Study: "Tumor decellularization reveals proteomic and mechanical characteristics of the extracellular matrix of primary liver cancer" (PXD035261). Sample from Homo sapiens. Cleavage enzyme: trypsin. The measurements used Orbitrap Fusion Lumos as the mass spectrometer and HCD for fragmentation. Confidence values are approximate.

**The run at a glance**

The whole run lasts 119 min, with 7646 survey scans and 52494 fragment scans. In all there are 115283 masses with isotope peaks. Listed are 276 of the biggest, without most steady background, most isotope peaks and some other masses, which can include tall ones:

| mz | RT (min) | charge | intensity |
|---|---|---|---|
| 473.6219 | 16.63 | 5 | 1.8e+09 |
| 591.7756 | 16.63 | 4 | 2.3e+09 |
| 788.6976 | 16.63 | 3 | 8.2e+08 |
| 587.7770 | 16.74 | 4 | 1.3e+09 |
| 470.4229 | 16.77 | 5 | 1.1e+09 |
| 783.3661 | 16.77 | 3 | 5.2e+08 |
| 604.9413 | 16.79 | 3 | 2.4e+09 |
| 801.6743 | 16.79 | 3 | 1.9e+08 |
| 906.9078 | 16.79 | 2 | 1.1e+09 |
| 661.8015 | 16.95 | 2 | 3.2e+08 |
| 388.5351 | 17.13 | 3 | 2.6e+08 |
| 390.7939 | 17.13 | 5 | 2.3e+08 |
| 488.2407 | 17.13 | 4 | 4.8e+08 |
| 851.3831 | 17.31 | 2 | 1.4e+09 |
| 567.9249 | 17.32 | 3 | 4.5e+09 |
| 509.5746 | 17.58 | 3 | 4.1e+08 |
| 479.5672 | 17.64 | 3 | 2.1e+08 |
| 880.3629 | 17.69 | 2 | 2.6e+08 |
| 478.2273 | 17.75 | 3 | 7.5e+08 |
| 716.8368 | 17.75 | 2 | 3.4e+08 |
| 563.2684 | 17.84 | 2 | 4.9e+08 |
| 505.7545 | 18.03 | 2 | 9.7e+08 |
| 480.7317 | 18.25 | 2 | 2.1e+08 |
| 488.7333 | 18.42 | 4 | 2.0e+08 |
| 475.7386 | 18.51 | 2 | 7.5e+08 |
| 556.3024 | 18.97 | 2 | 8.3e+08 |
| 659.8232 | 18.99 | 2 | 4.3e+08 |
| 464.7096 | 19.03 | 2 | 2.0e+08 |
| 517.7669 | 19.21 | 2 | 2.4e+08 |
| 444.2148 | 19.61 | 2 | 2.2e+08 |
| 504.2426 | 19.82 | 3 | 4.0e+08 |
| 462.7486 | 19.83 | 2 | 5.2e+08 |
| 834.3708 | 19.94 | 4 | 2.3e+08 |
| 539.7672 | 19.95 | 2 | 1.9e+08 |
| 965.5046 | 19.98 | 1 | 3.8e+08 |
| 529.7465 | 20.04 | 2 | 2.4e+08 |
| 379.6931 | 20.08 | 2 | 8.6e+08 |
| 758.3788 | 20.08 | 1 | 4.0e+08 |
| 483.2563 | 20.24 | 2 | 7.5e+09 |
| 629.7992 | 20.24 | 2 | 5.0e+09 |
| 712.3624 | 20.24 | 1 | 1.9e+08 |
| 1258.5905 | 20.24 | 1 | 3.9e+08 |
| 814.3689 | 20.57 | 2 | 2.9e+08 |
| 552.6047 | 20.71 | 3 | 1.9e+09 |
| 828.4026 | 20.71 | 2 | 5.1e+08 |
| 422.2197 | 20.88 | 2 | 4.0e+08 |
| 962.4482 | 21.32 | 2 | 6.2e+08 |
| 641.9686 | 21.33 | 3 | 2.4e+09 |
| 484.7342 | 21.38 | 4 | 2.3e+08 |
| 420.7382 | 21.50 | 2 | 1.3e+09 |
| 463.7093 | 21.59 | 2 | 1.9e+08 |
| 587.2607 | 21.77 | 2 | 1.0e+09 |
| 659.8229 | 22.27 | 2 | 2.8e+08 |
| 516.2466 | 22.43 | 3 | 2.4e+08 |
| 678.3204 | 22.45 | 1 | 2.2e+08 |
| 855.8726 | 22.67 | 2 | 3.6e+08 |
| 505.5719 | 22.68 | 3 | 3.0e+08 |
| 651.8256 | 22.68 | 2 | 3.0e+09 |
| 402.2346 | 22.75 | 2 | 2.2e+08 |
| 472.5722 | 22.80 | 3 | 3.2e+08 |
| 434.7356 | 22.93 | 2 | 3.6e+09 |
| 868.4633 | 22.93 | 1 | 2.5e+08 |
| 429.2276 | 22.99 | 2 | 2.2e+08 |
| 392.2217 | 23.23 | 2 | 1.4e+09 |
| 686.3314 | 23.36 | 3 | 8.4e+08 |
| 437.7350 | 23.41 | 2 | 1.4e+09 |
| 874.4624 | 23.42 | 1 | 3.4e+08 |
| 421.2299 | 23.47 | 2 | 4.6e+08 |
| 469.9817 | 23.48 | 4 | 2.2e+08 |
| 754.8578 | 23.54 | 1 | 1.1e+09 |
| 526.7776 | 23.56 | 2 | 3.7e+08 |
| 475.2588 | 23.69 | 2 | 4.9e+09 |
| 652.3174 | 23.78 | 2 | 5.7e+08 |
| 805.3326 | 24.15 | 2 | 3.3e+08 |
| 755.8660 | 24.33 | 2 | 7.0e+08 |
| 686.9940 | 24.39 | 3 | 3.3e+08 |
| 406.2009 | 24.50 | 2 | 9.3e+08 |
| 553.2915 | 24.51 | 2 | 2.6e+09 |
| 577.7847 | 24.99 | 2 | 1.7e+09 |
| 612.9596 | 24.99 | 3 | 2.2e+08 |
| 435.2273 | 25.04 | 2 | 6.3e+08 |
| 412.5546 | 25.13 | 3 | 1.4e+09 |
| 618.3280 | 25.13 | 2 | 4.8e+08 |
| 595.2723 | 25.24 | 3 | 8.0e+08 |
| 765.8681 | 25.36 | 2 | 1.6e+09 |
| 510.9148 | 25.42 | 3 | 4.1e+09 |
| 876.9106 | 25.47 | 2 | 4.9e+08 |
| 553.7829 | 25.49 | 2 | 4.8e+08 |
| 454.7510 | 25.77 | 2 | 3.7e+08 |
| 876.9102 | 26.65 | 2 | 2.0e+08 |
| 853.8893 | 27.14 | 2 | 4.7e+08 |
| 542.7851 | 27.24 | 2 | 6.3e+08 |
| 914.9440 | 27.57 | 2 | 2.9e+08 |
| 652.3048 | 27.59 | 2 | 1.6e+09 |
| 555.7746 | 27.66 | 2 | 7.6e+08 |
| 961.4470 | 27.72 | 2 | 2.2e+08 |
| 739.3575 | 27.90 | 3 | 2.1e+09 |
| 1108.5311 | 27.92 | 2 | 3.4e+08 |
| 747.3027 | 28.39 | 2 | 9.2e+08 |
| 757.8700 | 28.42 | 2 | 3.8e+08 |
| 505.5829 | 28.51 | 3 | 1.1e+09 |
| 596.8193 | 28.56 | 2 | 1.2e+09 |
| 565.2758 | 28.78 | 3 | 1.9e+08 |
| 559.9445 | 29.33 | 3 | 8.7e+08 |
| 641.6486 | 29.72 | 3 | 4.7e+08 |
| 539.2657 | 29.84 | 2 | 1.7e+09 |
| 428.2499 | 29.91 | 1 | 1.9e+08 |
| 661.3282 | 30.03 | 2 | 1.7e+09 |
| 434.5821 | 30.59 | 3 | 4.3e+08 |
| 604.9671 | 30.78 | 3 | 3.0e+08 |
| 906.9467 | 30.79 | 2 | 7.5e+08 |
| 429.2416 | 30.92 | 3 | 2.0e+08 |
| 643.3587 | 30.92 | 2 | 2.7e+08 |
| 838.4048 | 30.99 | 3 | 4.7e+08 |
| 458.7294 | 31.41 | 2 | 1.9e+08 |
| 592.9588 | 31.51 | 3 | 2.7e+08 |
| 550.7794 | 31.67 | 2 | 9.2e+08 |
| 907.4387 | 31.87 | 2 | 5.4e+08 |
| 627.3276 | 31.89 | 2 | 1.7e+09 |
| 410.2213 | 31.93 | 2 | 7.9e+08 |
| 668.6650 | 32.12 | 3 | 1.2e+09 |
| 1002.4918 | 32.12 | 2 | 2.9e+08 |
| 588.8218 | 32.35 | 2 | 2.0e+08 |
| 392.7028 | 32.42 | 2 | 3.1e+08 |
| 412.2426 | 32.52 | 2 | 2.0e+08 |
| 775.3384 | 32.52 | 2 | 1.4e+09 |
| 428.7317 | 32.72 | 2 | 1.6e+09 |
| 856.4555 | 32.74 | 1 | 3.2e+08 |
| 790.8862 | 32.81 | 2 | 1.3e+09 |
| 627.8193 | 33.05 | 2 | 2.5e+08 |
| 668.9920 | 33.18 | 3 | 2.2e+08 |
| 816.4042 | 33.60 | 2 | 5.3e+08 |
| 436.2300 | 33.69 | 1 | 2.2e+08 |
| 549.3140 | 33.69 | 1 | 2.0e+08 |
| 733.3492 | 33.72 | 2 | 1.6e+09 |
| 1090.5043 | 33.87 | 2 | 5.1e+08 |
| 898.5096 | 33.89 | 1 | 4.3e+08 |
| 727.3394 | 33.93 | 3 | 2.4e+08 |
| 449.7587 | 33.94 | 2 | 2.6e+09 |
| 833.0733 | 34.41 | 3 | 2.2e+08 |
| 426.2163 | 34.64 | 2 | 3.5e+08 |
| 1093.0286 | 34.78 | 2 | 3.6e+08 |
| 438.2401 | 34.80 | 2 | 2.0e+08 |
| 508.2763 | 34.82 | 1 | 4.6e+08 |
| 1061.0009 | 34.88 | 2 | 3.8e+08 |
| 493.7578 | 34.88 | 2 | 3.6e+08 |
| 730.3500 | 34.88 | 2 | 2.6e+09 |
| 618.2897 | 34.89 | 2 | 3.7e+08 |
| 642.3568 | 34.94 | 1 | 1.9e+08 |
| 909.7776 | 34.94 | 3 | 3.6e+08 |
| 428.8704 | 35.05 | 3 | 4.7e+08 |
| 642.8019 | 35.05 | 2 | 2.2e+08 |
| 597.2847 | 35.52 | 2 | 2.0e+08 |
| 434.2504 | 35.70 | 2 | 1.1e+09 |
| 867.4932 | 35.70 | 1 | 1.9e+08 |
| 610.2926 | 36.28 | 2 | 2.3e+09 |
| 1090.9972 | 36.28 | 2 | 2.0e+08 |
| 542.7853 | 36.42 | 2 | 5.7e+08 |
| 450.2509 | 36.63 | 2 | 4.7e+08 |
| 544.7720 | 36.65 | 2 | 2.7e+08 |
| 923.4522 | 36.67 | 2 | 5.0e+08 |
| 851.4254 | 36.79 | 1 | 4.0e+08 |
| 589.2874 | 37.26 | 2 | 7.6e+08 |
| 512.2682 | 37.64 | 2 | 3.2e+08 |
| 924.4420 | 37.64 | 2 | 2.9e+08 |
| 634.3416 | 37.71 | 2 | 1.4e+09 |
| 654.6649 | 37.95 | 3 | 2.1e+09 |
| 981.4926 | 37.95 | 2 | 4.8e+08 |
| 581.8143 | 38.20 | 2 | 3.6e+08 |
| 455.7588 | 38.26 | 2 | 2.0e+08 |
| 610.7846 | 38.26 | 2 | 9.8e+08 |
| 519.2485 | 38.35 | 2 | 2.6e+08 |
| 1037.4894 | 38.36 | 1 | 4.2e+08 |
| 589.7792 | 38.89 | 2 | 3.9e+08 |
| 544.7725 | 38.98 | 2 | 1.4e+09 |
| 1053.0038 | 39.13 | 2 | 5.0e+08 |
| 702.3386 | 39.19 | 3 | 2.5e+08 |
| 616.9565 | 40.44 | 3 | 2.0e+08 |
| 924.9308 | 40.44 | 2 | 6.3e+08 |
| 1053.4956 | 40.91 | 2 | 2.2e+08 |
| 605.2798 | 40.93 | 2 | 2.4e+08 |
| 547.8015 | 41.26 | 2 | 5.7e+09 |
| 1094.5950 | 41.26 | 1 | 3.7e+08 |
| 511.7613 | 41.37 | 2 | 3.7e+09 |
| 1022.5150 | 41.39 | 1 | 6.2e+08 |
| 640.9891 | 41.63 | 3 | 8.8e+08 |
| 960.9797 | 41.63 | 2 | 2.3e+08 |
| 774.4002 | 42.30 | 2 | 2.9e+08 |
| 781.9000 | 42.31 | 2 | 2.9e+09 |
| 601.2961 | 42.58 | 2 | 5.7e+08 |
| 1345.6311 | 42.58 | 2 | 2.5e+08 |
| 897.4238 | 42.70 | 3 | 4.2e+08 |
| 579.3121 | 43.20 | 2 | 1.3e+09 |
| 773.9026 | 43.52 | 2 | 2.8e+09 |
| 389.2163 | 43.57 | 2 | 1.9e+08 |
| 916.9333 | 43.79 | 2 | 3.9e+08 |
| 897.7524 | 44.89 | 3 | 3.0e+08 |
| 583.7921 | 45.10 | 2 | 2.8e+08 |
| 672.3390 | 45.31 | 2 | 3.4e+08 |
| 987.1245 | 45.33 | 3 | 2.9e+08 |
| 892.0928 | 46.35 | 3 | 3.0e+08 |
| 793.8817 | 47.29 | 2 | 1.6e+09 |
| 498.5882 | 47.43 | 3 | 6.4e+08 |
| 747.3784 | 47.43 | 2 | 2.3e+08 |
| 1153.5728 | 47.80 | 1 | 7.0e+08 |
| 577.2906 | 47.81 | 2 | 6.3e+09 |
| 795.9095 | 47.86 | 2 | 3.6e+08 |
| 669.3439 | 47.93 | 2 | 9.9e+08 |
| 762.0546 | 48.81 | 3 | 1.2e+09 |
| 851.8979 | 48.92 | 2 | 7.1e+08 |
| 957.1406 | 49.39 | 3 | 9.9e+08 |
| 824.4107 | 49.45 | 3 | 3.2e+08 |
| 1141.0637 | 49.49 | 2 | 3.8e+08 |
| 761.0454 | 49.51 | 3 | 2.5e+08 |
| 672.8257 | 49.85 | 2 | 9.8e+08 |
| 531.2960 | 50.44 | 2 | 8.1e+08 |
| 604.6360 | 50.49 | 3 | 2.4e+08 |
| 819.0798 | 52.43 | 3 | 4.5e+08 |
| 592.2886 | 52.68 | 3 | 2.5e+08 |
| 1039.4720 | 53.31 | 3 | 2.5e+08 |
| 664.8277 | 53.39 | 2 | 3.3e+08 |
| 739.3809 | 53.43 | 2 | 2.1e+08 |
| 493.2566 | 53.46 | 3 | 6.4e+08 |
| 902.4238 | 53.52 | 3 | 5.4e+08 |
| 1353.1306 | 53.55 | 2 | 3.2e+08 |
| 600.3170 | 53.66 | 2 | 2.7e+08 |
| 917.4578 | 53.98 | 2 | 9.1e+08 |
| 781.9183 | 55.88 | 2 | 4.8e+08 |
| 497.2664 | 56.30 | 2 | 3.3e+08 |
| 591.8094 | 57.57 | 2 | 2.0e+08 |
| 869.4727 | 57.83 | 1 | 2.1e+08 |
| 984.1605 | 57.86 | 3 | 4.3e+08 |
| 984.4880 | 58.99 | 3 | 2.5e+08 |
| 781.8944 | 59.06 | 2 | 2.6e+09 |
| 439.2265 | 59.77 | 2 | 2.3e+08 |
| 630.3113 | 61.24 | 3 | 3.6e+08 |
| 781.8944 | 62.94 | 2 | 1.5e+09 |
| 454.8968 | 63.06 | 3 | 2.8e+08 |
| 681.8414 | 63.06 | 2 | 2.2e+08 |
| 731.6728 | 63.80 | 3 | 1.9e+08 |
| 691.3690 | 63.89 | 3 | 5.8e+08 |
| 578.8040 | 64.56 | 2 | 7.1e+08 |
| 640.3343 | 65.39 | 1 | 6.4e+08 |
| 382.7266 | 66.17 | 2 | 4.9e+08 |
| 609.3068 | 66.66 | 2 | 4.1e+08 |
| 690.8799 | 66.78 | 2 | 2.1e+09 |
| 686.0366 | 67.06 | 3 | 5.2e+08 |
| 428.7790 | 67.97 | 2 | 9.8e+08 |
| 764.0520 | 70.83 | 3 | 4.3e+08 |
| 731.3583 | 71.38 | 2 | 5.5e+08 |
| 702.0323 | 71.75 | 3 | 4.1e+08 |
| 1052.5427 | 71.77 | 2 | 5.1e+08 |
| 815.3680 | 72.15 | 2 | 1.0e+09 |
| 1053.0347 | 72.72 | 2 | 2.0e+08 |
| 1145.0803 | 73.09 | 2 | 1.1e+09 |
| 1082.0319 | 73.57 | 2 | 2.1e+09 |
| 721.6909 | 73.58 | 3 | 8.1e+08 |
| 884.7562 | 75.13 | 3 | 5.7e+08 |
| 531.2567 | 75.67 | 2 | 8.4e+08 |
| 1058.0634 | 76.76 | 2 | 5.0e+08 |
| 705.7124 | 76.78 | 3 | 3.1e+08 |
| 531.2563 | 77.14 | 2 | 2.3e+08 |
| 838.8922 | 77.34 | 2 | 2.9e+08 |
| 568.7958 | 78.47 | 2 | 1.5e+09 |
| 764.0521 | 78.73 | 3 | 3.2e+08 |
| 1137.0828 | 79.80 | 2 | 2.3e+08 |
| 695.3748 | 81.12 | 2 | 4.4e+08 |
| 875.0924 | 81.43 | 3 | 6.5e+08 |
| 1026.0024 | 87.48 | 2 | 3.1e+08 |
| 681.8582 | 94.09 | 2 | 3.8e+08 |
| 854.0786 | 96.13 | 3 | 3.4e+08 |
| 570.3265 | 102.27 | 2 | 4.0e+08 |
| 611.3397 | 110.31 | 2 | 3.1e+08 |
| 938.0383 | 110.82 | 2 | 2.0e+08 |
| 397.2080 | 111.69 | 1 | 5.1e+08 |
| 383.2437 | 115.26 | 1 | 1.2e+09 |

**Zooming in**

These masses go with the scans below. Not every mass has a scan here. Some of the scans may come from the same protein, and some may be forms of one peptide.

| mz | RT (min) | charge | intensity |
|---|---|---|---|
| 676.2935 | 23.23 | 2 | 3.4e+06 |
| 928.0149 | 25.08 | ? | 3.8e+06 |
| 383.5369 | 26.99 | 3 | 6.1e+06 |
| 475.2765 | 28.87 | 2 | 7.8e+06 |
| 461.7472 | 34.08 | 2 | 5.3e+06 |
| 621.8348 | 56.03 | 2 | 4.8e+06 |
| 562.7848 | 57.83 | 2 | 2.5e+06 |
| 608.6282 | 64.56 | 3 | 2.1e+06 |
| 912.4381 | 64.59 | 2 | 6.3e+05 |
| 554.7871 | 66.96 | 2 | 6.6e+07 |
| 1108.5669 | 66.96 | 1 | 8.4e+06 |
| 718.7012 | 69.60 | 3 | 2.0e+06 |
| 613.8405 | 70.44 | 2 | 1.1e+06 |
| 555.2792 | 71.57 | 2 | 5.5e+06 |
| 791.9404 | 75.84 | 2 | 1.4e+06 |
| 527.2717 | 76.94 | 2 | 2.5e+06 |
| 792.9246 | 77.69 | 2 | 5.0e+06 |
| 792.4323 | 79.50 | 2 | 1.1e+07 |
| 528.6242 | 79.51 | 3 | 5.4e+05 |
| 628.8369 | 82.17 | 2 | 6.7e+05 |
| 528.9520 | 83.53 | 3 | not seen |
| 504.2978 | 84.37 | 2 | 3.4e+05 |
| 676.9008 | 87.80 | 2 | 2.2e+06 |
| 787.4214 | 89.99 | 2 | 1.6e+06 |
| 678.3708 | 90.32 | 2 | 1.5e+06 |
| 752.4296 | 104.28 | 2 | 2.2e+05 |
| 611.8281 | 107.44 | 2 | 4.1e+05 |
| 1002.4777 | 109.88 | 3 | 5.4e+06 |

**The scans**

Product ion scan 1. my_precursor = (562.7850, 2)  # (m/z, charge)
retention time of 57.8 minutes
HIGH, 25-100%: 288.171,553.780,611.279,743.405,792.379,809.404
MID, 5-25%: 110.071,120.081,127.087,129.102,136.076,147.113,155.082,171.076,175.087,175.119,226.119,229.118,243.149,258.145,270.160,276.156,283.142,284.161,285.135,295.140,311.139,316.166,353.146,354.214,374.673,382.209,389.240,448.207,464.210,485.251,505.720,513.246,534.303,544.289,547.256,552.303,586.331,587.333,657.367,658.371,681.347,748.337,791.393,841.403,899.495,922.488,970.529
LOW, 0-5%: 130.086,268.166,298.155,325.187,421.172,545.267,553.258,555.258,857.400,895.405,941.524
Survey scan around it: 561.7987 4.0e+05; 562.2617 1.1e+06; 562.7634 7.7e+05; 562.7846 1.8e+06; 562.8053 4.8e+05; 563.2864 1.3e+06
Peak annotations: 147.11: y1 | 276.16: y2 | 389.24: y3 | 552.30: y4 | 681.35: y5 | 809.40: y6 | 922.49: y7 | 316.17: b2 | 129.10: y1-H2O | 130.09: y1-NH3 | 258.15: y2-H2O | 791.39: y6-H2O | 792.38: y6-NH3 | 298.16: b2-H2O | 555.26: b4-H2O | 175.09: a1 | 288.17: a2 | 553.78: prec-H2O++ | 421.17: int(QEY) | 136.08: Imm-Y
Proposed peptide: W[+15.9949]IQEYLEK
How sure: very likely
From: Stromal cell-derived factor 1 (CXCL12, P48061)

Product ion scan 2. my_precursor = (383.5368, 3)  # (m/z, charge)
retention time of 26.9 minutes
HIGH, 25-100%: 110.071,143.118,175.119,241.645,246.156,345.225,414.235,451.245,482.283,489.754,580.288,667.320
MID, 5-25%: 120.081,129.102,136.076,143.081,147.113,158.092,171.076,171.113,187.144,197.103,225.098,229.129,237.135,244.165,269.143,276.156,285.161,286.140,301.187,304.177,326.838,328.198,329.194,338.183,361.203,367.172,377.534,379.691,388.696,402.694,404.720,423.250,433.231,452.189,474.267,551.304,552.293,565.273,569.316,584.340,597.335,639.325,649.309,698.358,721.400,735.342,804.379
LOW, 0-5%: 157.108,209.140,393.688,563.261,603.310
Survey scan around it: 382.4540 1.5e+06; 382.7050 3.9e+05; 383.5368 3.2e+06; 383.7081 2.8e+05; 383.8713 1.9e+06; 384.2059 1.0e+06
Peak annotations: 175.12: y1 | 246.16: y2 | 345.23: y3 | 482.28: y4 | 241.65: y4++ | 569.32: y5 | 285.16: y5++ | 698.36: y6 | 304.18: b2 | 451.25: b3 | 580.29: b4 | 667.32: b5 | 804.38: b6 | 402.69: b6++ | 157.11: y1-H2O | 158.09: y1-NH3 | 229.13: y2-NH3 | 328.20: y3-NH3 | 551.30: y5-H2O | 552.29: y5-NH3 | 276.16: y5-H2O++ | 433.23: b3-H2O | 563.26: b4-NH3 | 649.31: b5-H2O | 393.69: b6-H2O++ | 423.25: a3 | 639.33: a5 | 377.53: prec-H2O+++ | 143.12: int(VA-CO) | 171.11: int(VA) | 197.10: int(SH-CO) | 209.14: int(HV-CO) | 225.10: int(SH) | 237.14: int(HV) | 110.07: Imm-H | 120.08: Imm-F
Proposed peptide: RFFESHVAR
How sure: near certain
From: Stromal cell-derived factor 1 (CXCL12, P48061)

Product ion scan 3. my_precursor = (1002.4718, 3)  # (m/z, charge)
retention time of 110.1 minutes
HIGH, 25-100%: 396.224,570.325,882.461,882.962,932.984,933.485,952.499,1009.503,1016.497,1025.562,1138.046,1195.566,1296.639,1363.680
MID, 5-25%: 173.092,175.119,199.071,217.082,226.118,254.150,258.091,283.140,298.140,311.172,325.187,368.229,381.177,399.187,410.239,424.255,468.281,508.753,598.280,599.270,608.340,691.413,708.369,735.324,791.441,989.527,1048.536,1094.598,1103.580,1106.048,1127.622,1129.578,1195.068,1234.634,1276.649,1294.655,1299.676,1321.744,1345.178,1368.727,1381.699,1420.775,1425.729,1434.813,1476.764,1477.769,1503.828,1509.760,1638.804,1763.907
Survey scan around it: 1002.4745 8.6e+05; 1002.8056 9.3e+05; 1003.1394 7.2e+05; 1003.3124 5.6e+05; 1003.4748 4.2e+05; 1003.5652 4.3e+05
Peak annotations: 175.12: y1 | 226.12: y3++ | 735.32: y5 | 1016.50: y8 | 508.75: y8++ | 1129.58: y9 | 1276.65: y10 | 1363.68: y11 | 1476.76: y12 | 1009.50: y17++ | 1138.05: y19++ | 1195.07: y20++ | 173.09: b2 | 952.50: y8-CH4SO | 1299.68: y11-CH4SO | 1106.05: y19-CH4SO++ | 599.27: b6-H2O | 1195.57: b22-H2O++ | 311.17: int(VNP) | 1477.77: y12 13C
Proposed peptide: ATEN[+0.9840]TVNPC[+57.0215]PDDTLISFLPLAHM[+15.9949]FER
How sure: toss-up
Also possible: ATENTVN[+0.9840]PC[+57.0215]PDDTLISFLPLAHM[+15.9949]FER [long shot]
From: Long-chain-fatty-acid--CoA ligase 1 (ACSL1, P33121)

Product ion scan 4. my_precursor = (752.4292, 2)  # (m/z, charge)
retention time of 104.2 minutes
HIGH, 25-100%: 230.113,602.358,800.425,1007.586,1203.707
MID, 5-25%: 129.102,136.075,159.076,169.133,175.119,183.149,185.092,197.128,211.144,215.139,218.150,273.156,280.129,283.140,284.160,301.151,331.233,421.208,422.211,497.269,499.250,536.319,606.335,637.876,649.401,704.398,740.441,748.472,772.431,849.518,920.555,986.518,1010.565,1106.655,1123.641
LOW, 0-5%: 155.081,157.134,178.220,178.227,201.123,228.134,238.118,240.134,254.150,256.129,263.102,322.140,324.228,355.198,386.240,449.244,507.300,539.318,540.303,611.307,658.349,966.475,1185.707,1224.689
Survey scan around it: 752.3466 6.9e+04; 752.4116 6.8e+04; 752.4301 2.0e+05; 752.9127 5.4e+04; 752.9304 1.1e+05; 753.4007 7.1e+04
Peak annotations: 175.12: y1 | 536.32: y4 | 649.40: y5 | 748.47: y6 | 849.52: y7 | 920.56: y8 | 1007.59: y9 | 1106.66: y10 | 1203.71: y11 | 602.36: y11++ | 637.88: y12++ | 159.08: b2 | 230.11: b3 | 301.15: b4 | 497.27: b6 | 1185.71: y11-H2O | 283.14: b4-H2O | 273.16: a4 | 169.13: int(PV-CO) | 197.13: int(PV) | 201.12: int(TV) | 215.14: int(LT) | 240.13: int(AAP) | 284.16: int(PVS) | 355.20: int(APVS)
Proposed peptide: TGAAPVSATVLTFLR
How sure: near certain
From: Long-chain-fatty-acid--CoA ligase 1 (ACSL1, P33121)

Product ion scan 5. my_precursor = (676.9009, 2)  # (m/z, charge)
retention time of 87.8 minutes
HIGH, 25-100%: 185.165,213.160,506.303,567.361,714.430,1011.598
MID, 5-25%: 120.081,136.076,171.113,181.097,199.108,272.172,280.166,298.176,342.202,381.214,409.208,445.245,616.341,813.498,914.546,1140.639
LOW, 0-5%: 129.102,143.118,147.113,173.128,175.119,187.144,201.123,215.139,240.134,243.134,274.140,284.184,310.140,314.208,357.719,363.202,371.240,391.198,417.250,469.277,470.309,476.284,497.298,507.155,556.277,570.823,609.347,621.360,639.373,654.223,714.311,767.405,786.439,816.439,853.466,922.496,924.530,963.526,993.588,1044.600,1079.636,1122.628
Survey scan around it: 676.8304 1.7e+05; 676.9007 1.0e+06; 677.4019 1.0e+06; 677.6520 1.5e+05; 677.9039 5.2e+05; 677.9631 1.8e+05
Peak annotations: 175.12: y1 | 272.17: y2 | 371.24: y3 | 470.31: y4 | 567.36: y5 | 714.43: y6 | 357.72: y6++ | 813.50: y7 | 914.55: y8 | 1011.60: y9 | 506.30: y9++ | 1140.64: y10 | 570.82: y10++ | 213.16: b2 | 342.20: b3 | 639.37: b6 | 786.44: b7 | 993.59: y9-H2O | 497.30: y9-H2O++ | 1122.63: y10-H2O | 621.36: b6-H2O | 185.17: a2 | 314.21: a3 | 171.11: int(PT-CO) | 173.13: int(TV-CO) | 181.10: int(PT-H2O) | 199.11: int(PT) | 201.12: int(TV) | 215.14: int(LQ[+0.9840]-CO) | 243.13: int(LQ[+0.9840]) | 280.17: int(PTV-H2O) | 298.18: int(PTV) | 445.25: int(PTVF) | 120.08: Imm-F
Proposed peptide: VLQ[+0.9840]PTVFPVVPR
How sure: near certain
From: Long-chain-fatty-acid--CoA ligase 1 (ACSL1, P33121)

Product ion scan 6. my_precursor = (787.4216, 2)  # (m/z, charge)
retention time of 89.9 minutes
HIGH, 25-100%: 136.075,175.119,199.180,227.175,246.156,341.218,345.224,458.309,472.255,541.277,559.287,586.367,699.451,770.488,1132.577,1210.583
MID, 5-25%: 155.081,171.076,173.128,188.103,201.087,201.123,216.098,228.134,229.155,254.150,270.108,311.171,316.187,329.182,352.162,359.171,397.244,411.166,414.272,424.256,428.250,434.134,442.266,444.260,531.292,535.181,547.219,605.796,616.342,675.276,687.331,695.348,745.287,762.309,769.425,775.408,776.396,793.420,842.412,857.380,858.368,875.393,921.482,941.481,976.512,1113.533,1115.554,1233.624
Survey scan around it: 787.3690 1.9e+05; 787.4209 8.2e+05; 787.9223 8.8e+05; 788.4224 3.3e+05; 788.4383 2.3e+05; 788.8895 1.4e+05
Peak annotations: 175.12: y1 | 246.16: y2 | 345.22: y3 | 458.31: y4 | 586.37: y5 | 699.45: y6 | 770.49: y7 | 921.48: y8 | 1132.58: y10 | 1233.62: y11 | 227.18: b2 | 341.22: b3 | 442.27: b4 | 875.39: b8 | 1115.55: y10-NH3 | 424.26: b4-H2O | 857.38: b8-H2O | 858.37: b8-NH3 | 199.18: a2 | 414.27: a4 | 188.10: int(NT-CO) | 216.10: int(NT) | 228.13: int(LN) | 311.17: int(LNT-H2O) | 329.18: int(LNT) | 434.13: int(PNC[+47.9847]A) | 547.22: int(PNC[+47.9847]AL) | 675.28: int(PNC[+47.9847]ALQ)
Proposed peptide: ILNTPNC[+47.9847]ALQIVAR
How sure: very likely
From: Stromal cell-derived factor 1 (CXCL12, P48061)

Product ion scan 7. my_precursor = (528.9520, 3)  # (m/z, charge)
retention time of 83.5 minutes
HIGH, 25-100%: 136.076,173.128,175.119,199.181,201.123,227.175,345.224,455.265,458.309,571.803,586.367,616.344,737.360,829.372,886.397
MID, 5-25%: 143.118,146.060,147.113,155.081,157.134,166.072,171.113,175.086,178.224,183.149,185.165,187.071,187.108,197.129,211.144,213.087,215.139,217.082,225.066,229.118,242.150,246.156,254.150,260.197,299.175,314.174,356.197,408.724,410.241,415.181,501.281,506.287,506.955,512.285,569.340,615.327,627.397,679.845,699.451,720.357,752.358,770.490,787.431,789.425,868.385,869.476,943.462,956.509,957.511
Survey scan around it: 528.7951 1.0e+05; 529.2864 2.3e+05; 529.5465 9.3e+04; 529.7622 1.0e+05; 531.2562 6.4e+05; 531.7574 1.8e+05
Compared with scan 6, the neutral mass is about 11.01 Da heavier. Shared peaks include scan 6's b2, y1, y2, y3, y4, y5, y6 and y7. Moved by the same mass: that scan's b8 to 886.40.
Peak annotations: 175.12: y1 | 246.16: y2 | 345.22: y3 | 458.31: y4 | 586.37: y5 | 699.45: y6 | 770.49: y7 | 571.80: y10++ | 679.85: y12++ | 227.18: b2 | 886.40: b8 | 569.34: y5-NH3 | 868.39: b8-H2O | 199.18: a2
Proposed peptide: ILN[+0.9840]TPN[+0.9840]C[+57.0215]ALQIVAR
How sure: very likely
From: Stromal cell-derived factor 1 (CXCL12, P48061)

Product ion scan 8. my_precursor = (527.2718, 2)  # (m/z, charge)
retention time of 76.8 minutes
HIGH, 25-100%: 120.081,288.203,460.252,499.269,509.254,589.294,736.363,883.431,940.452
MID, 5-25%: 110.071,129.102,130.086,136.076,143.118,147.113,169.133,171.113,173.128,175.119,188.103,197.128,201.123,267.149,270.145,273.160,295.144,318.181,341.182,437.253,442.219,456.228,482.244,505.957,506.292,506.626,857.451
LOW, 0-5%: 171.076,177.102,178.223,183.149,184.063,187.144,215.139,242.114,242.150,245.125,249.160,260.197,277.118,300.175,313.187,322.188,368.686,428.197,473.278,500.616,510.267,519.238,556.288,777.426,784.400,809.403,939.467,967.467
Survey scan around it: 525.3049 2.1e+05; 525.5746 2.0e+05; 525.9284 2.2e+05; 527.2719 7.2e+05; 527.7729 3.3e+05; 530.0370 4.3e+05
Peak annotations: 175.12: y1 | 288.20: y2 | 460.25: y4 | 589.29: y5 | 736.36: y6 | 368.69: y6++ | 883.43: y7 | 442.22: y7++ | 940.45: y8 | 171.11: b2 | 318.18: b3 | 300.18: b3-H2O | 143.12: a2 | 267.15: int(FF-CO) | 277.12: int(FQ[+0.9840]) | 295.14: int(FF) | 120.08: Imm-F
Proposed peptide: IGFFQ[+0.9840]GDIR
How sure: near certain
From: Long-chain-fatty-acid--CoA ligase 1 (ACSL1, P33121)

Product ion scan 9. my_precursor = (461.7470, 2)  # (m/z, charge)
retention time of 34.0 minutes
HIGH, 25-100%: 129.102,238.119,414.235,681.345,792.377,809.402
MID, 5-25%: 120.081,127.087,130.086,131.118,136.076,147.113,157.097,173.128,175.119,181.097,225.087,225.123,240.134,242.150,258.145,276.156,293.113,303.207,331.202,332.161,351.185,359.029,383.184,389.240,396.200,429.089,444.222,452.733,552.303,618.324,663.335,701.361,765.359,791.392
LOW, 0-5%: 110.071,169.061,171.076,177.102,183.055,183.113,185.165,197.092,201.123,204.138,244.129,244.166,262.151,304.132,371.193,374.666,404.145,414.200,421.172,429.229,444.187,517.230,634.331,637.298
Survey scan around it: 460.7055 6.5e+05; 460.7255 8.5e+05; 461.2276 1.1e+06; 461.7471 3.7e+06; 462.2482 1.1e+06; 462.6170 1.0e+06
Relative to scan 1, this peptide measures about 202.08 Da lighter. The peaks in common include scan 1's y1, y2, y3, y4, y5 and y6.
Peak annotations: 147.11: y1 | 276.16: y2 | 389.24: y3 | 552.30: y4 | 681.35: y5 | 809.40: y6 | 242.15: b2 | 371.19: b3 | 129.10: y1-H2O | 130.09: y1-NH3 | 258.15: y2-H2O | 663.34: y5-H2O | 791.39: y6-H2O | 792.38: y6-NH3 | 396.20: y6-H2O++ | 225.12: b2-NH3 | 517.23: b4-NH3 | 421.17: int(QEY) | 136.08: Imm-Y
Proposed peptide: IQEYLEK
How sure: near certain
From: Stromal cell-derived factor 1 (CXCL12, P48061)

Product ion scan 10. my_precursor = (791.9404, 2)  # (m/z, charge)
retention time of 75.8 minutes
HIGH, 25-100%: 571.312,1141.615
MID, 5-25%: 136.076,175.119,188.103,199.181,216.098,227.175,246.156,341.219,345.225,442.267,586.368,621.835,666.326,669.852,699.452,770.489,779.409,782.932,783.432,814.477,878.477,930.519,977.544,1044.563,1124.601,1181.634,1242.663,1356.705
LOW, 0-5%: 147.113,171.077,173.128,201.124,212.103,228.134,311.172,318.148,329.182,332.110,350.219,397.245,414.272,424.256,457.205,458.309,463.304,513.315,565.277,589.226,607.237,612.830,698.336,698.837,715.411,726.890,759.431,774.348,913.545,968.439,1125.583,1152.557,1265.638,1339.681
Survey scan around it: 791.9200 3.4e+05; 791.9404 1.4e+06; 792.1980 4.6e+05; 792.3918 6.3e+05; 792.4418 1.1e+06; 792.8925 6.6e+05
Against scan 7, this peptide measures about 1.97 Da lighter. The peaks in common include scan 7's b2, y1, y2, y3, y4, y5, y6 and y7.
Peak annotations: 175.12: y1 | 246.16: y2 | 345.23: y3 | 458.31: y4 | 586.37: y5 | 699.45: y6 | 770.49: y7 | 930.52: y8 | 1044.56: y9 | 1141.62: y10 | 571.31: y10++ | 1242.66: y11 | 621.84: y11++ | 1356.71: y12 | 227.18: b2 | 341.22: b3 | 442.27: b4 | 612.83: y11-H2O++ | 1339.68: y12-NH3 | 669.85: y12-H2O++ | 726.89: y13-NH3++ | 424.26: b4-H2O | 199.18: a2 | 414.27: a4 | 782.93: prec-H2O++ | 783.43: prec-NH3++ | 188.10: int(NT-CO) | 212.10: int(PN) | 216.10: int(NT) | 228.13: int(LN) | 311.17: int(LNT-H2O) | 329.18: int(LNT)
Proposed peptide: ILNTPNC[+57.0215]ALQIVAR
How sure: near certain
From: Stromal cell-derived factor 1 (CXCL12, P48061)
Looks chimeric with: SEDAGFVVITGVM[+15.9949]SR, charge 2, m/z 792.39; its peaks: 332.11: b3 | 565.28: y5 | 607.24: b6 | 666.33: y6 | 779.41: y7 | 878.48: y8 | 977.54: y9 | 1181.63: y11

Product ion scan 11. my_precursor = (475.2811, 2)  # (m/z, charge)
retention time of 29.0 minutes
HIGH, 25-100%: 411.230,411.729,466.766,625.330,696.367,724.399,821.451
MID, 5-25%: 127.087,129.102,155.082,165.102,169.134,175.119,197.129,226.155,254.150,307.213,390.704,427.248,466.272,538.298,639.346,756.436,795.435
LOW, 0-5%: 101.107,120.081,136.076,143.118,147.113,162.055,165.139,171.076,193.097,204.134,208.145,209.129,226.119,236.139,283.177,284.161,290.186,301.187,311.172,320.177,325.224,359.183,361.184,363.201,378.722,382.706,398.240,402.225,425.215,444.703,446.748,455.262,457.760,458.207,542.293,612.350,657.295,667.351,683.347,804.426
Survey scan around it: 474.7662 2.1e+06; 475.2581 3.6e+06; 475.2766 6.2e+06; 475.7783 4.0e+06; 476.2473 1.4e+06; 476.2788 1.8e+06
Peak annotations: 175.12: y1 | 425.22: y3 | 538.30: y4 | 625.33: y5 | 724.40: y6 | 821.45: y7 | 411.23: y7++ | 226.16: b2 | 325.22: b3 | 804.43: y7-NH3 | 402.23: y7-H2O++ | 208.15: b2-H2O | 209.13: b2-NH3 | 307.21: b3-H2O | 101.11: a1 | 466.27: prec-H2O++ | 466.77: prec-NH3++ | 169.13: int(PV-CO) | 197.13: int(PV) | 284.16: int(PVS) | 136.08: Imm-Y
Proposed peptide: KPVSLSYR
How sure: very likely
From: Stromal cell-derived factor 1 (CXCL12, P48061)

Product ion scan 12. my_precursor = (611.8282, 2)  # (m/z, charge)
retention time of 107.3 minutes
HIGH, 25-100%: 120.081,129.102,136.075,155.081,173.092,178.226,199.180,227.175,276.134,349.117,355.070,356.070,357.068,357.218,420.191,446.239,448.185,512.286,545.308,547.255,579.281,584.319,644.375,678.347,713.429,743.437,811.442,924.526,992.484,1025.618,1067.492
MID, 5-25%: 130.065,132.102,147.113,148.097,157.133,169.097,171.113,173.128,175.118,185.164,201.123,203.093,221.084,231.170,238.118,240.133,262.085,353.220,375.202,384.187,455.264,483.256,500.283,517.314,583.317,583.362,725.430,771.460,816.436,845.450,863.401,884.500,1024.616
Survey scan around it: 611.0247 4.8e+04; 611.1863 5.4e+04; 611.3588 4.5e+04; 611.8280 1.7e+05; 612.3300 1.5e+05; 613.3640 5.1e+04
Peak annotations: 132.10: y1 | 231.17: y2 | 579.28: y6 | 678.35: y7 | 171.11: b2 | 446.24: b4 | 545.31: b5 | 644.38: b6 | 845.45: b9 | 992.48: b10 | 517.31: a5 | 120.08: Imm-F
Proposed peptide: GLFQVVSGGM[+15.9949]VL
How sure: near certain
From: Complement C1q subcomponent subunit A (C1QA, P02745)

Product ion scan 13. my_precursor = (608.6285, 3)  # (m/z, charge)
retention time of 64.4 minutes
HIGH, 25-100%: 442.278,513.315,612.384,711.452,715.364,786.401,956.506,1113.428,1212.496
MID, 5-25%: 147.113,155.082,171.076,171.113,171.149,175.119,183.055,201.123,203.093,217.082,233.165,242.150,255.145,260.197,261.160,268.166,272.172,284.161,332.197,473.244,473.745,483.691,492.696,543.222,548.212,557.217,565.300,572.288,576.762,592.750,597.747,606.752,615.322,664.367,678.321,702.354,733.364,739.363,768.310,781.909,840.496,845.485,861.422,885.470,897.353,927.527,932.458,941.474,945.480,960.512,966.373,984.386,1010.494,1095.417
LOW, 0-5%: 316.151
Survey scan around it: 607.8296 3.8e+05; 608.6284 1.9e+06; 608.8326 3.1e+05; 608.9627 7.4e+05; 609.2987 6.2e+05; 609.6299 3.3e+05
Peak annotations: 175.12: y1 | 272.17: y2 | 442.28: y4 | 513.32: y5 | 612.38: y6 | 711.45: y7 | 840.50: y8 | 927.53: y9 | 768.31: b7 | 897.35: b8 | 984.39: b9 | 492.70: b9++ | 1113.43: b10 | 557.22: b10++ | 1212.50: b11 | 606.75: b11++ | 255.15: y2-NH3 | 966.37: b9-H2O | 483.69: b9-H2O++ | 1095.42: b10-H2O | 548.21: b10-H2O++ | 597.75: b11-H2O++ | 171.11: int(GI) | 217.08: int(ES) | 242.15: int(AGI) | 268.17: int(GIP) | 316.15: int(SEV)
Proposed peptide: GQDHC[+57.0215]GIESEVVAGIPR
How sure: near certain
From: Cathepsin B (CTSB, P07858)

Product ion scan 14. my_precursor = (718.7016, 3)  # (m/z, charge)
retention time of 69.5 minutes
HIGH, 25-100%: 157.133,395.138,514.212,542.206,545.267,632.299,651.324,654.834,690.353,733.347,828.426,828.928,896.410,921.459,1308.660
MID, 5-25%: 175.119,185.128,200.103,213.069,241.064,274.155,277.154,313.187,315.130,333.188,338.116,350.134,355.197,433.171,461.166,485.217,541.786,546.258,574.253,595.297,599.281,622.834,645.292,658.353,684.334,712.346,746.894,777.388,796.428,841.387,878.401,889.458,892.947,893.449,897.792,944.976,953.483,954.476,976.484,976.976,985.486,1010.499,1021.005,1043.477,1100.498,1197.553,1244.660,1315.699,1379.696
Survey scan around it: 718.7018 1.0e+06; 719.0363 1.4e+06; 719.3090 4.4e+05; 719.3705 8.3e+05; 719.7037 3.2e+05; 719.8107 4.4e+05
Peak annotations: 175.12: y1 | 485.22: y3 | 712.35: y5 | 841.39: y6 | 954.48: y7 | 541.79: y8++ | 1308.66: y10 | 654.83: y10++ | 1379.70: y11 | 690.35: y11++ | 746.89: y12++ | 828.43: y13++ | 892.95: y14++ | 921.46: y15++ | 985.49: y16++ | 1021.01: y17++ | 185.13: b2 | 313.19: b3 | 777.39: y6-CH4SO | 1244.66: y10-CH4SO | 622.83: y10-CH4SO++ | 1315.70: y11-CH4SO | 658.35: y11-CH4SO++ | 796.43: y13-CH4SO++ | 889.46: y15-CH4SO++ | 953.48: y16-CH4SO++ | 976.48: y16-H2O++ | 976.98: y16-NH3++ | 645.29: b6-NH3 | 157.13: a2 | 200.10: int(AQ) | 277.15: int(YI) | 315.13: int(QGE) | 350.13: int(GEY) | 355.20: int(PEK) | 828.93: y13++ 13C | 893.45: y14++ 13C
Proposed peptide: LAQGEYIAPEKIENIYM[+15.9949]R
How sure: near certain
From: Long-chain-fatty-acid--CoA ligase 1 (ACSL1, P33121)

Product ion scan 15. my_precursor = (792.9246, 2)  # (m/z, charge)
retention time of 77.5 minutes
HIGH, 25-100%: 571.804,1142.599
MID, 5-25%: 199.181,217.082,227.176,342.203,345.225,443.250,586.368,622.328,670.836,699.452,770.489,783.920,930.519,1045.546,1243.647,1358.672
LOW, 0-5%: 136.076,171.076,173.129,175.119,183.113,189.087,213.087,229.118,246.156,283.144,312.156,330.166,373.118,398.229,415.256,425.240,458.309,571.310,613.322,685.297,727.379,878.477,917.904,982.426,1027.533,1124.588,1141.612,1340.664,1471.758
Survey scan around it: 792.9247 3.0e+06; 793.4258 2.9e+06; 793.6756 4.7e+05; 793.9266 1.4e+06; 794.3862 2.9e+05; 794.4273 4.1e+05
Same neutral mass as scan 7, in a different charge state, but 6 min earlier. The peaks in common include scan 7's y1, y2, y3, y4, y5, y6, y7 and y10++.
Peak annotations: 175.12: y1 | 246.16: y2 | 345.23: y3 | 458.31: y4 | 586.37: y5 | 699.45: y6 | 770.49: y7 | 930.52: y8 | 1045.55: y9 | 1142.60: y10 | 571.80: y10++ | 1243.65: y11 | 622.33: y11++ | 1358.67: y12 | 1471.76: y13 | 227.18: b2 | 342.20: b3 | 443.25: b4 | 613.32: y11-H2O++ | 1340.66: y12-H2O | 670.84: y12-H2O++ | 727.38: y13-H2O++ | 425.24: b4-H2O | 199.18: a2 | 415.26: a4 | 783.92: prec-H2O++ | 189.09: int(N[+0.9840]T-CO) | 213.09: int(PN[+0.9840]) | 217.08: int(N[+0.9840]T) | 229.12: int(LN[+0.9840]) | 312.16: int(LN[+0.9840]T-H2O) | 330.17: int(LN[+0.9840]T) | 373.12: int(PN[+0.9840]C[+57.0215]) | 685.30: int(PN[+0.9840]C[+57.0215]ALQ)
Proposed peptide: ILN[+0.9840]TPN[+0.9840]C[+57.0215]ALQIVAR
How sure: near certain
From: Stromal cell-derived factor 1 (CXCL12, P48061)

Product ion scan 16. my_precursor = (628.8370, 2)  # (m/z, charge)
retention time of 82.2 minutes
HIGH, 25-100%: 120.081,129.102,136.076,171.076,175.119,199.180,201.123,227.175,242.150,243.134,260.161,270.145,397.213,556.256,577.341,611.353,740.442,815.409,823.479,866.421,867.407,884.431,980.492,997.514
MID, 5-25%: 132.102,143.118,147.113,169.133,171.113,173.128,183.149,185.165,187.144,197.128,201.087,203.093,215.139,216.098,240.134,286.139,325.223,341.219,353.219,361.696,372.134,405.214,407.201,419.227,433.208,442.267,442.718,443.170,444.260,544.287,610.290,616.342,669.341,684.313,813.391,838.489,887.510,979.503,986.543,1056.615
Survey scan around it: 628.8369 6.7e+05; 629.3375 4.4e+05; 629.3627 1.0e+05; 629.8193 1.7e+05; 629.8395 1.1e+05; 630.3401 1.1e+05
Relative to scan 10, the neutral mass is about 326.21 Da lighter. Shared peaks include scan 10's b2, b3 and b4. Shifted by that mass: that scan's y4 to 132.10 (y1 here), y5 to 260.16 (y2 here), y10 to 815.41 (y7 here).
Peak annotations: 132.10: y1 | 260.16: y2 | 815.41: y7 | 227.18: b2 | 341.22: b3 | 442.27: b4 | 813.39: b7 | 884.43: b8 | 997.51: b9 | 242.15: y2-H2O | 243.13: y2-NH3 | 866.42: b8-H2O | 867.41: b8-NH3 | 979.50: b9-H2O | 980.49: b9-NH3 | 199.18: a2 | 372.13: int(PNC[+57.0215]) | 443.17: int(PNC[+57.0215]A) | 556.26: int(PNC[+57.0215]AL) | 684.31: int(PNC[+57.0215]ALQ)
Proposed peptide: ILNTPNC[+57.0215]ALQI
How sure: near certain
From: Stromal cell-derived factor 1 (CXCL12, P48061)

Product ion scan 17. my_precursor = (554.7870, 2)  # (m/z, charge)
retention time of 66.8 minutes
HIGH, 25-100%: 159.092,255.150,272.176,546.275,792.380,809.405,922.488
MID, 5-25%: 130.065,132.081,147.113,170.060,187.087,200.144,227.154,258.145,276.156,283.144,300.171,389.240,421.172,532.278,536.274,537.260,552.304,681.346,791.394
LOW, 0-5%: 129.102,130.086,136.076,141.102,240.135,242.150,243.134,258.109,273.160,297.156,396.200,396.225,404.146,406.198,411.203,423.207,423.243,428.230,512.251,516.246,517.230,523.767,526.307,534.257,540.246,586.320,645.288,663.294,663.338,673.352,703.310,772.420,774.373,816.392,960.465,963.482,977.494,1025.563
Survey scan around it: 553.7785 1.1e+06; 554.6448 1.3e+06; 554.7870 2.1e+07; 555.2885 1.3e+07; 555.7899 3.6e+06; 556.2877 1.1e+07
Against scan 1, this peptide measures about 16.00 Da lighter. The peaks in common include that scan's y1, y2, y3, y4, y5, y6 and y7. Shifted by that mass: that scan's b2 to 300.17.
Peak annotations: 147.11: y1 | 276.16: y2 | 389.24: y3 | 552.30: y4 | 681.35: y5 | 809.41: y6 | 922.49: y7 | 300.17: b2 | 428.23: b3 | 129.10: y1-H2O | 130.09: y1-NH3 | 258.15: y2-H2O | 663.34: y5-H2O | 791.39: y6-H2O | 792.38: y6-NH3 | 396.20: y6-H2O++ | 411.20: b3-NH3 | 540.25: b4-NH3 | 703.31: b5-NH3 | 816.39: b6-NH3 | 272.18: a2 | 546.28: prec-NH3++ | 242.15: int(IQ) | 243.13: int(LE) | 258.11: int(QE) | 406.20: int(EYL) | 421.17: int(QEY) | 534.26: int(IQEY) | 136.08: Imm-Y | 159.09: Imm-W
Proposed peptide: WIQEYLEK
How sure: near certain
From: Stromal cell-derived factor 1 (CXCL12, P48061)

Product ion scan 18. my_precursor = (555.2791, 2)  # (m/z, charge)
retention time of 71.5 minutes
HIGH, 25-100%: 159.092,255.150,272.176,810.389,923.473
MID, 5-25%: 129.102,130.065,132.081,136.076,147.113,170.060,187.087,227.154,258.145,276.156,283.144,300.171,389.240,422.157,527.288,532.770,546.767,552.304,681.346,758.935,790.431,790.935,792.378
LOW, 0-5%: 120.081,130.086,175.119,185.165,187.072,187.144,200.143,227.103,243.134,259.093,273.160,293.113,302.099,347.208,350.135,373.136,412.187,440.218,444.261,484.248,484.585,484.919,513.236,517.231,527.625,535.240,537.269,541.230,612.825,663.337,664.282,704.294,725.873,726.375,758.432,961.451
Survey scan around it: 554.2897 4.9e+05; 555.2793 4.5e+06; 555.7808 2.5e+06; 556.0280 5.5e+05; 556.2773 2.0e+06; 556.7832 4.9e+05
Compared with scan 17, this peptide measures about 0.98 Da heavier. Shared peaks include that scan's b2, y1, y2, y3, y4 and y5. Shifted by that mass: scan 17's y6 to 810.39, y7 to 923.47.
Peak annotations: 147.11: y1 | 276.16: y2 | 389.24: y3 | 552.30: y4 | 681.35: y5 | 810.39: y6 | 923.47: y7 | 300.17: b2 | 129.10: y1-H2O | 130.09: y1-NH3 | 258.15: y2-H2O | 663.34: y5-H2O | 792.38: y6-H2O | 412.19: b3-NH3 | 541.23: b4-NH3 | 704.29: b5-NH3 | 272.18: a2 | 546.77: prec-NH3++ | 243.13: int(IQ[+0.9840]) | 259.09: int(Q[+0.9840]E) | 293.11: int(EY) | 422.16: int(Q[+0.9840]EY) | 535.24: int(IQ[+0.9840]EY) | 136.08: Imm-Y | 159.09: Imm-W
Proposed peptide: WIQ[+0.9840]EYLEK
How sure: near certain
From: Stromal cell-derived factor 1 (CXCL12, P48061)

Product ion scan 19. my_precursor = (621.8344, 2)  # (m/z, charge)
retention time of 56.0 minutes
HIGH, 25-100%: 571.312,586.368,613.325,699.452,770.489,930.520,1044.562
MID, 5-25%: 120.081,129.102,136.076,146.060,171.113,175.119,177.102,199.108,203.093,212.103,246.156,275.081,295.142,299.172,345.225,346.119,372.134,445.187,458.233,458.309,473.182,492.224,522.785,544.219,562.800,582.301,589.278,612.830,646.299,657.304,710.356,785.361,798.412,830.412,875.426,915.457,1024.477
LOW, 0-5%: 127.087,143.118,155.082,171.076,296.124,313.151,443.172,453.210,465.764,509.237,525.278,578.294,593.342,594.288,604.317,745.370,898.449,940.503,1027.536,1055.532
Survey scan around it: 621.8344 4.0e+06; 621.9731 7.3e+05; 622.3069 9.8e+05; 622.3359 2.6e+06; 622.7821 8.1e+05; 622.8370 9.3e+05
Relative to scan 10, the neutral mass is about 340.21 Da lighter. The peaks in common include scan 10's y3, y4, y5, y6, y7, y8, y9 and y10++.
Peak annotations: 175.12: y1 | 246.16: y2 | 345.23: y3 | 458.31: y4 | 586.37: y5 | 699.45: y6 | 770.49: y7 | 930.52: y8 | 465.76: y8++ | 1044.56: y9 | 522.79: y9++ | 571.31: y10++ | 199.11: b2 | 313.15: b3 | 473.18: b4 | 544.22: b5 | 657.30: b6 | 785.36: b7 | 898.45: b8 | 1027.54: y9-NH3 | 562.80: y10-NH3++ | 295.14: b3-H2O | 296.12: b3-NH3 | 171.11: a2 | 445.19: a4 | 612.83: prec-H2O++ | 613.33: prec-NH3++ | 212.10: int(PN) | 275.08: int(NC[+57.0215]) | 346.12: int(NC[+57.0215]A) | 372.13: int(PNC[+57.0215]) | 443.17: int(PNC[+57.0215]A)
Proposed peptide: TPNC[+57.0215]ALQIVAR
How sure: near certain
From: Stromal cell-derived factor 1 (CXCL12, P48061)

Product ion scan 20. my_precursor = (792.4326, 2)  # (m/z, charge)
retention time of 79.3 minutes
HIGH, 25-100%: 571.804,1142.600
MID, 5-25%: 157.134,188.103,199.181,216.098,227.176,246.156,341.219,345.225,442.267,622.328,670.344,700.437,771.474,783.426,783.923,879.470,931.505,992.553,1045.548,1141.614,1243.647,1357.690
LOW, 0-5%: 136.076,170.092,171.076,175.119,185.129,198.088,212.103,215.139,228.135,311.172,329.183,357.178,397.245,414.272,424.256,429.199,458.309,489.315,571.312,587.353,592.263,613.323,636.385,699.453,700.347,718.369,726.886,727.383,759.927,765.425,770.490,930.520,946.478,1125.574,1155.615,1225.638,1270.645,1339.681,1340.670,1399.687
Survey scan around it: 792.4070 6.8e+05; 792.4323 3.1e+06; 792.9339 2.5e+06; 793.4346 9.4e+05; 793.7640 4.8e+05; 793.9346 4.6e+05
Compared with scan 7, this peptide measures about 0.98 Da lighter. Shared peaks include scan 7's b2, y1, y2, y3, y4 and y10++.
Peak annotations: 175.12: y1 | 246.16: y2 | 345.23: y3 | 458.31: y4 | 587.35: y5 | 700.44: y6 | 771.47: y7 | 931.51: y8 | 1045.55: y9 | 1142.60: y10 | 571.80: y10++ | 1243.65: y11 | 622.33: y11++ | 1357.69: y12 | 227.18: b2 | 341.22: b3 | 442.27: b4 | 1125.57: y10-NH3 | 1225.64: y11-H2O | 613.32: y11-H2O++ | 1339.68: y12-H2O | 1340.67: y12-NH3 | 670.34: y12-H2O++ | 726.89: y13-H2O++ | 727.38: y13-NH3++ | 424.26: b4-H2O | 199.18: a2 | 414.27: a4 | 783.43: prec-H2O++ | 783.92: prec-NH3++ | 157.13: int(AL-CO) | 185.13: int(AL) | 188.10: int(NT-CO) | 198.09: int(NT-H2O) | 212.10: int(PN) | 216.10: int(NT) | 228.14: int(LN) | 311.17: int(LNT-H2O) | 329.18: int(LNT)
Proposed peptide: ILNTPNC[+57.0215]ALQ[+0.9840]IVAR
How sure: near certain
From: Stromal cell-derived factor 1 (CXCL12, P48061)

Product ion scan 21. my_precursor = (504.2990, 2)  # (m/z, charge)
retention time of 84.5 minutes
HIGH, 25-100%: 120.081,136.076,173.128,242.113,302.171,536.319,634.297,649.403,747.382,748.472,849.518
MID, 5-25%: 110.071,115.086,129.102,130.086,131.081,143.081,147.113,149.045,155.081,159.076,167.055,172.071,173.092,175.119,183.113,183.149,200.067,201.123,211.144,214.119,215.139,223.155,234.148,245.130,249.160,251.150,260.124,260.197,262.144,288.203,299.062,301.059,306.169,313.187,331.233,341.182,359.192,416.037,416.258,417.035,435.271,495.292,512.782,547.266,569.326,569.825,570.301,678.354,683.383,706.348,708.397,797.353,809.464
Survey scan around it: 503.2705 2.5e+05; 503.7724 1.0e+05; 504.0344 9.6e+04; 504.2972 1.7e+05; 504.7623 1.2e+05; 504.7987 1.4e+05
Against scan 4, this peptide measures about 496.26 Da lighter. The peaks in common include scan 4's y1, y4, y5, y6 and y7.
Peak annotations: 175.12: y1 | 288.20: y2 | 435.27: y3 | 536.32: y4 | 649.40: y5 | 748.47: y6 | 849.52: y7 | 159.08: b2 | 260.12: b3 | 359.19: b4 | 416.26: y7-H2O++ | 242.11: b3-H2O | 341.18: b4-H2O | 131.08: a2 | 495.29: prec-H2O++ | 120.08: Imm-F
Proposed peptide: SATVLTFLR
How sure: near certain
From: Long-chain-fatty-acid--CoA ligase 1 (ACSL1, P33121)

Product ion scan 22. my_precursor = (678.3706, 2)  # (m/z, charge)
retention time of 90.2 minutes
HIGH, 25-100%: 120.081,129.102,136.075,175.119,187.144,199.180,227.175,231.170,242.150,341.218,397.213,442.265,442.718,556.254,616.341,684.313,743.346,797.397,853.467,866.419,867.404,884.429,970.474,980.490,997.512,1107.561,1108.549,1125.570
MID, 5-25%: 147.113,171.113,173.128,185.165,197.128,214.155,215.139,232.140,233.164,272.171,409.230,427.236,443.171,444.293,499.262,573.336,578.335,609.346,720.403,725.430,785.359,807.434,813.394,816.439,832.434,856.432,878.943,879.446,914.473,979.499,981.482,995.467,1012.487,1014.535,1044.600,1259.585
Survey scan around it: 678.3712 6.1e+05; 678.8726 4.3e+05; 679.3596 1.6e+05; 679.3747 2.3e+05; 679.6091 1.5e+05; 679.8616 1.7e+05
Compared with scan 16, this peptide measures about 99.07 Da heavier. Shared peaks include scan 16's b2, b3, b4, b7, b8 and b9. Moved by the same mass: scan 16's y1 to 231.17 (y2 here), y7 to 914.47 (y8 here).
Peak annotations: 231.17: y2 | 914.47: y8 | 227.18: b2 | 341.22: b3 | 442.27: b4 | 813.39: b7 | 884.43: b8 | 997.51: b9 | 1125.57: b10 | 866.42: b8-H2O | 867.40: b8-NH3 | 979.50: b9-H2O | 980.49: b9-NH3 | 1107.56: b10-H2O | 1108.55: b10-NH3 | 199.18: a2 | 856.43: a8 | 443.17: int(PNC[+57.0215]A) | 556.25: int(PNC[+57.0215]AL) | 684.31: int(PNC[+57.0215]ALQ)
Proposed peptide: ILNTPNC[+57.0215]ALQIV
How sure: near certain
From: Stromal cell-derived factor 1 (CXCL12, P48061)

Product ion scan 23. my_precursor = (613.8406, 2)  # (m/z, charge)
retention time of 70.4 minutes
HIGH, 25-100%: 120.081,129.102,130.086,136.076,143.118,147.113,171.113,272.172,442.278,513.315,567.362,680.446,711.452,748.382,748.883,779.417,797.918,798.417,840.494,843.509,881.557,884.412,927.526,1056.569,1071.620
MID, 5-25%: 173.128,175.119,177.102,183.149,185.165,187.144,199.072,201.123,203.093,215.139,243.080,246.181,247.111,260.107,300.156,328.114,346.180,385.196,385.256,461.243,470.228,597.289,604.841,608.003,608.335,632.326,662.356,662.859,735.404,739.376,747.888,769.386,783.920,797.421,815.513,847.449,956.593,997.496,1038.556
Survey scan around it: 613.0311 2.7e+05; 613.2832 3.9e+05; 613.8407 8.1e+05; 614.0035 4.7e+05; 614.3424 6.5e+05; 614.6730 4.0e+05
Against scan 13, this peptide measures about 597.20 Da lighter. Recurring here: scan 13's y1, y2, y4, y5, y7, y8 and y9. Shifted by that mass: scan 13's b7 to 171.11 (b2 here), b8 to 300.16 (b3 here).
Peak annotations: 175.12: y1 | 272.17: y2 | 385.26: y3 | 442.28: y4 | 513.32: y5 | 711.45: y7 | 840.49: y8 | 927.53: y9 | 1056.57: y10 | 171.11: b2 | 300.16: b3 | 1038.56: y10-H2O | 597.29: b6-H2O | 143.12: a2 | 604.84: prec-H2O++
Proposed peptide: GIESEVVAGIPR
How sure: near certain
From: Cathepsin B (CTSB, P07858)

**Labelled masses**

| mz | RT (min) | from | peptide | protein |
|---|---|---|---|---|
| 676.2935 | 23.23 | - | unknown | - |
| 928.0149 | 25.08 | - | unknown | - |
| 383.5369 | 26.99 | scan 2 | RFFESHVAR | CXCL12 |
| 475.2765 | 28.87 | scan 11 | KPVSLSYR | CXCL12 |
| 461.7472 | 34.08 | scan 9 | IQEYLEK | CXCL12 |
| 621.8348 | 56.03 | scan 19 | TPNC[+57.0215]ALQIVAR | CXCL12 |
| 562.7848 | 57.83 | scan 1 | W[+15.9949]IQEYLEK | CXCL12 |
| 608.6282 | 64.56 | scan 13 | GQDHC[+57.0215]GIESEVVAGIPR | CTSB |
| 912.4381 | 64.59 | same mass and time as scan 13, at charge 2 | GQDHC[+57.0215]GIESEVVAGIPR | CTSB |
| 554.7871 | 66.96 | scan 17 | WIQEYLEK | CXCL12 |
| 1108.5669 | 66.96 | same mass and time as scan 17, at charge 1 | WIQEYLEK | CXCL12 |
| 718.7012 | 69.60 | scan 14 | LAQGEYIAPEKIENIYM[+15.9949]R | ACSL1 |
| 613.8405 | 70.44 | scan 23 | GIESEVVAGIPR | CTSB |
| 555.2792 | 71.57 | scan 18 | WIQ[+0.9840]EYLEK | CXCL12 |
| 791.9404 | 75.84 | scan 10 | ILNTPNC[+57.0215]ALQIVAR | CXCL12 |
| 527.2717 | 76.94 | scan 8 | IGFFQ[+0.9840]GDIR | ACSL1 |
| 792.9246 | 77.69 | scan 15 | ILN[+0.9840]TPN[+0.9840]C[+57.0215]ALQIVAR | CXCL12 |
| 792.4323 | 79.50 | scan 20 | ILNTPNC[+57.0215]ALQ[+0.9840]IVAR | CXCL12 |
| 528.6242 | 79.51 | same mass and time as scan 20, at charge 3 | ILNTPNC[+57.0215]ALQ[+0.9840]IVAR | CXCL12 |
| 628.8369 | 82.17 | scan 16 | ILNTPNC[+57.0215]ALQI | CXCL12 |
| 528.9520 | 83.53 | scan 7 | ILN[+0.9840]TPN[+0.9840]C[+57.0215]ALQIVAR | CXCL12 |
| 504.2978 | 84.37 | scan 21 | SATVLTFLR | ACSL1 |
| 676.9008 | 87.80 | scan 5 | VLQ[+0.9840]PTVFPVVPR | ACSL1 |
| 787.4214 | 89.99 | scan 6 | ILNTPNC[+47.9847]ALQIVAR | CXCL12 |
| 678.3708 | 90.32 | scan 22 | ILNTPNC[+57.0215]ALQIV | CXCL12 |
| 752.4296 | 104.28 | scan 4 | TGAAPVSATVLTFLR | ACSL1 |
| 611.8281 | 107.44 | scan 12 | GLFQVVSGGM[+15.9949]VL | C1QA |
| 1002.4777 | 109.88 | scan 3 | ATEN[+0.9840]TVNPC[+57.0215]PDDTLISFLPLAHM[+15.9949]FER (site uncertain) | ACSL1 |

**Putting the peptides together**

- Scans 1, 2, 6, 7, 9, 10, 11, 15, 16, 17, 18, 19, 20 and 22: 8 peptides of Stromal cell-derived factor 1 (CXCL12, P48061). These scans cover residues 22-29, 33-41, 49-62 and 78-85 of its 93 residues.
- Scans 3, 4, 5, 8, 14 and 21: 6 peptides of Long-chain-fatty-acid--CoA ligase 1 (ACSL1, P33121). These scans cover residues 303-328, 341-349, 357-368, 433-447 and 562-579 of its 698 residues.
- Scans 13 and 23: 2 peptides of Cathepsin B (CTSB, P07858). These scans cover residues 315-331 of its 339 residues.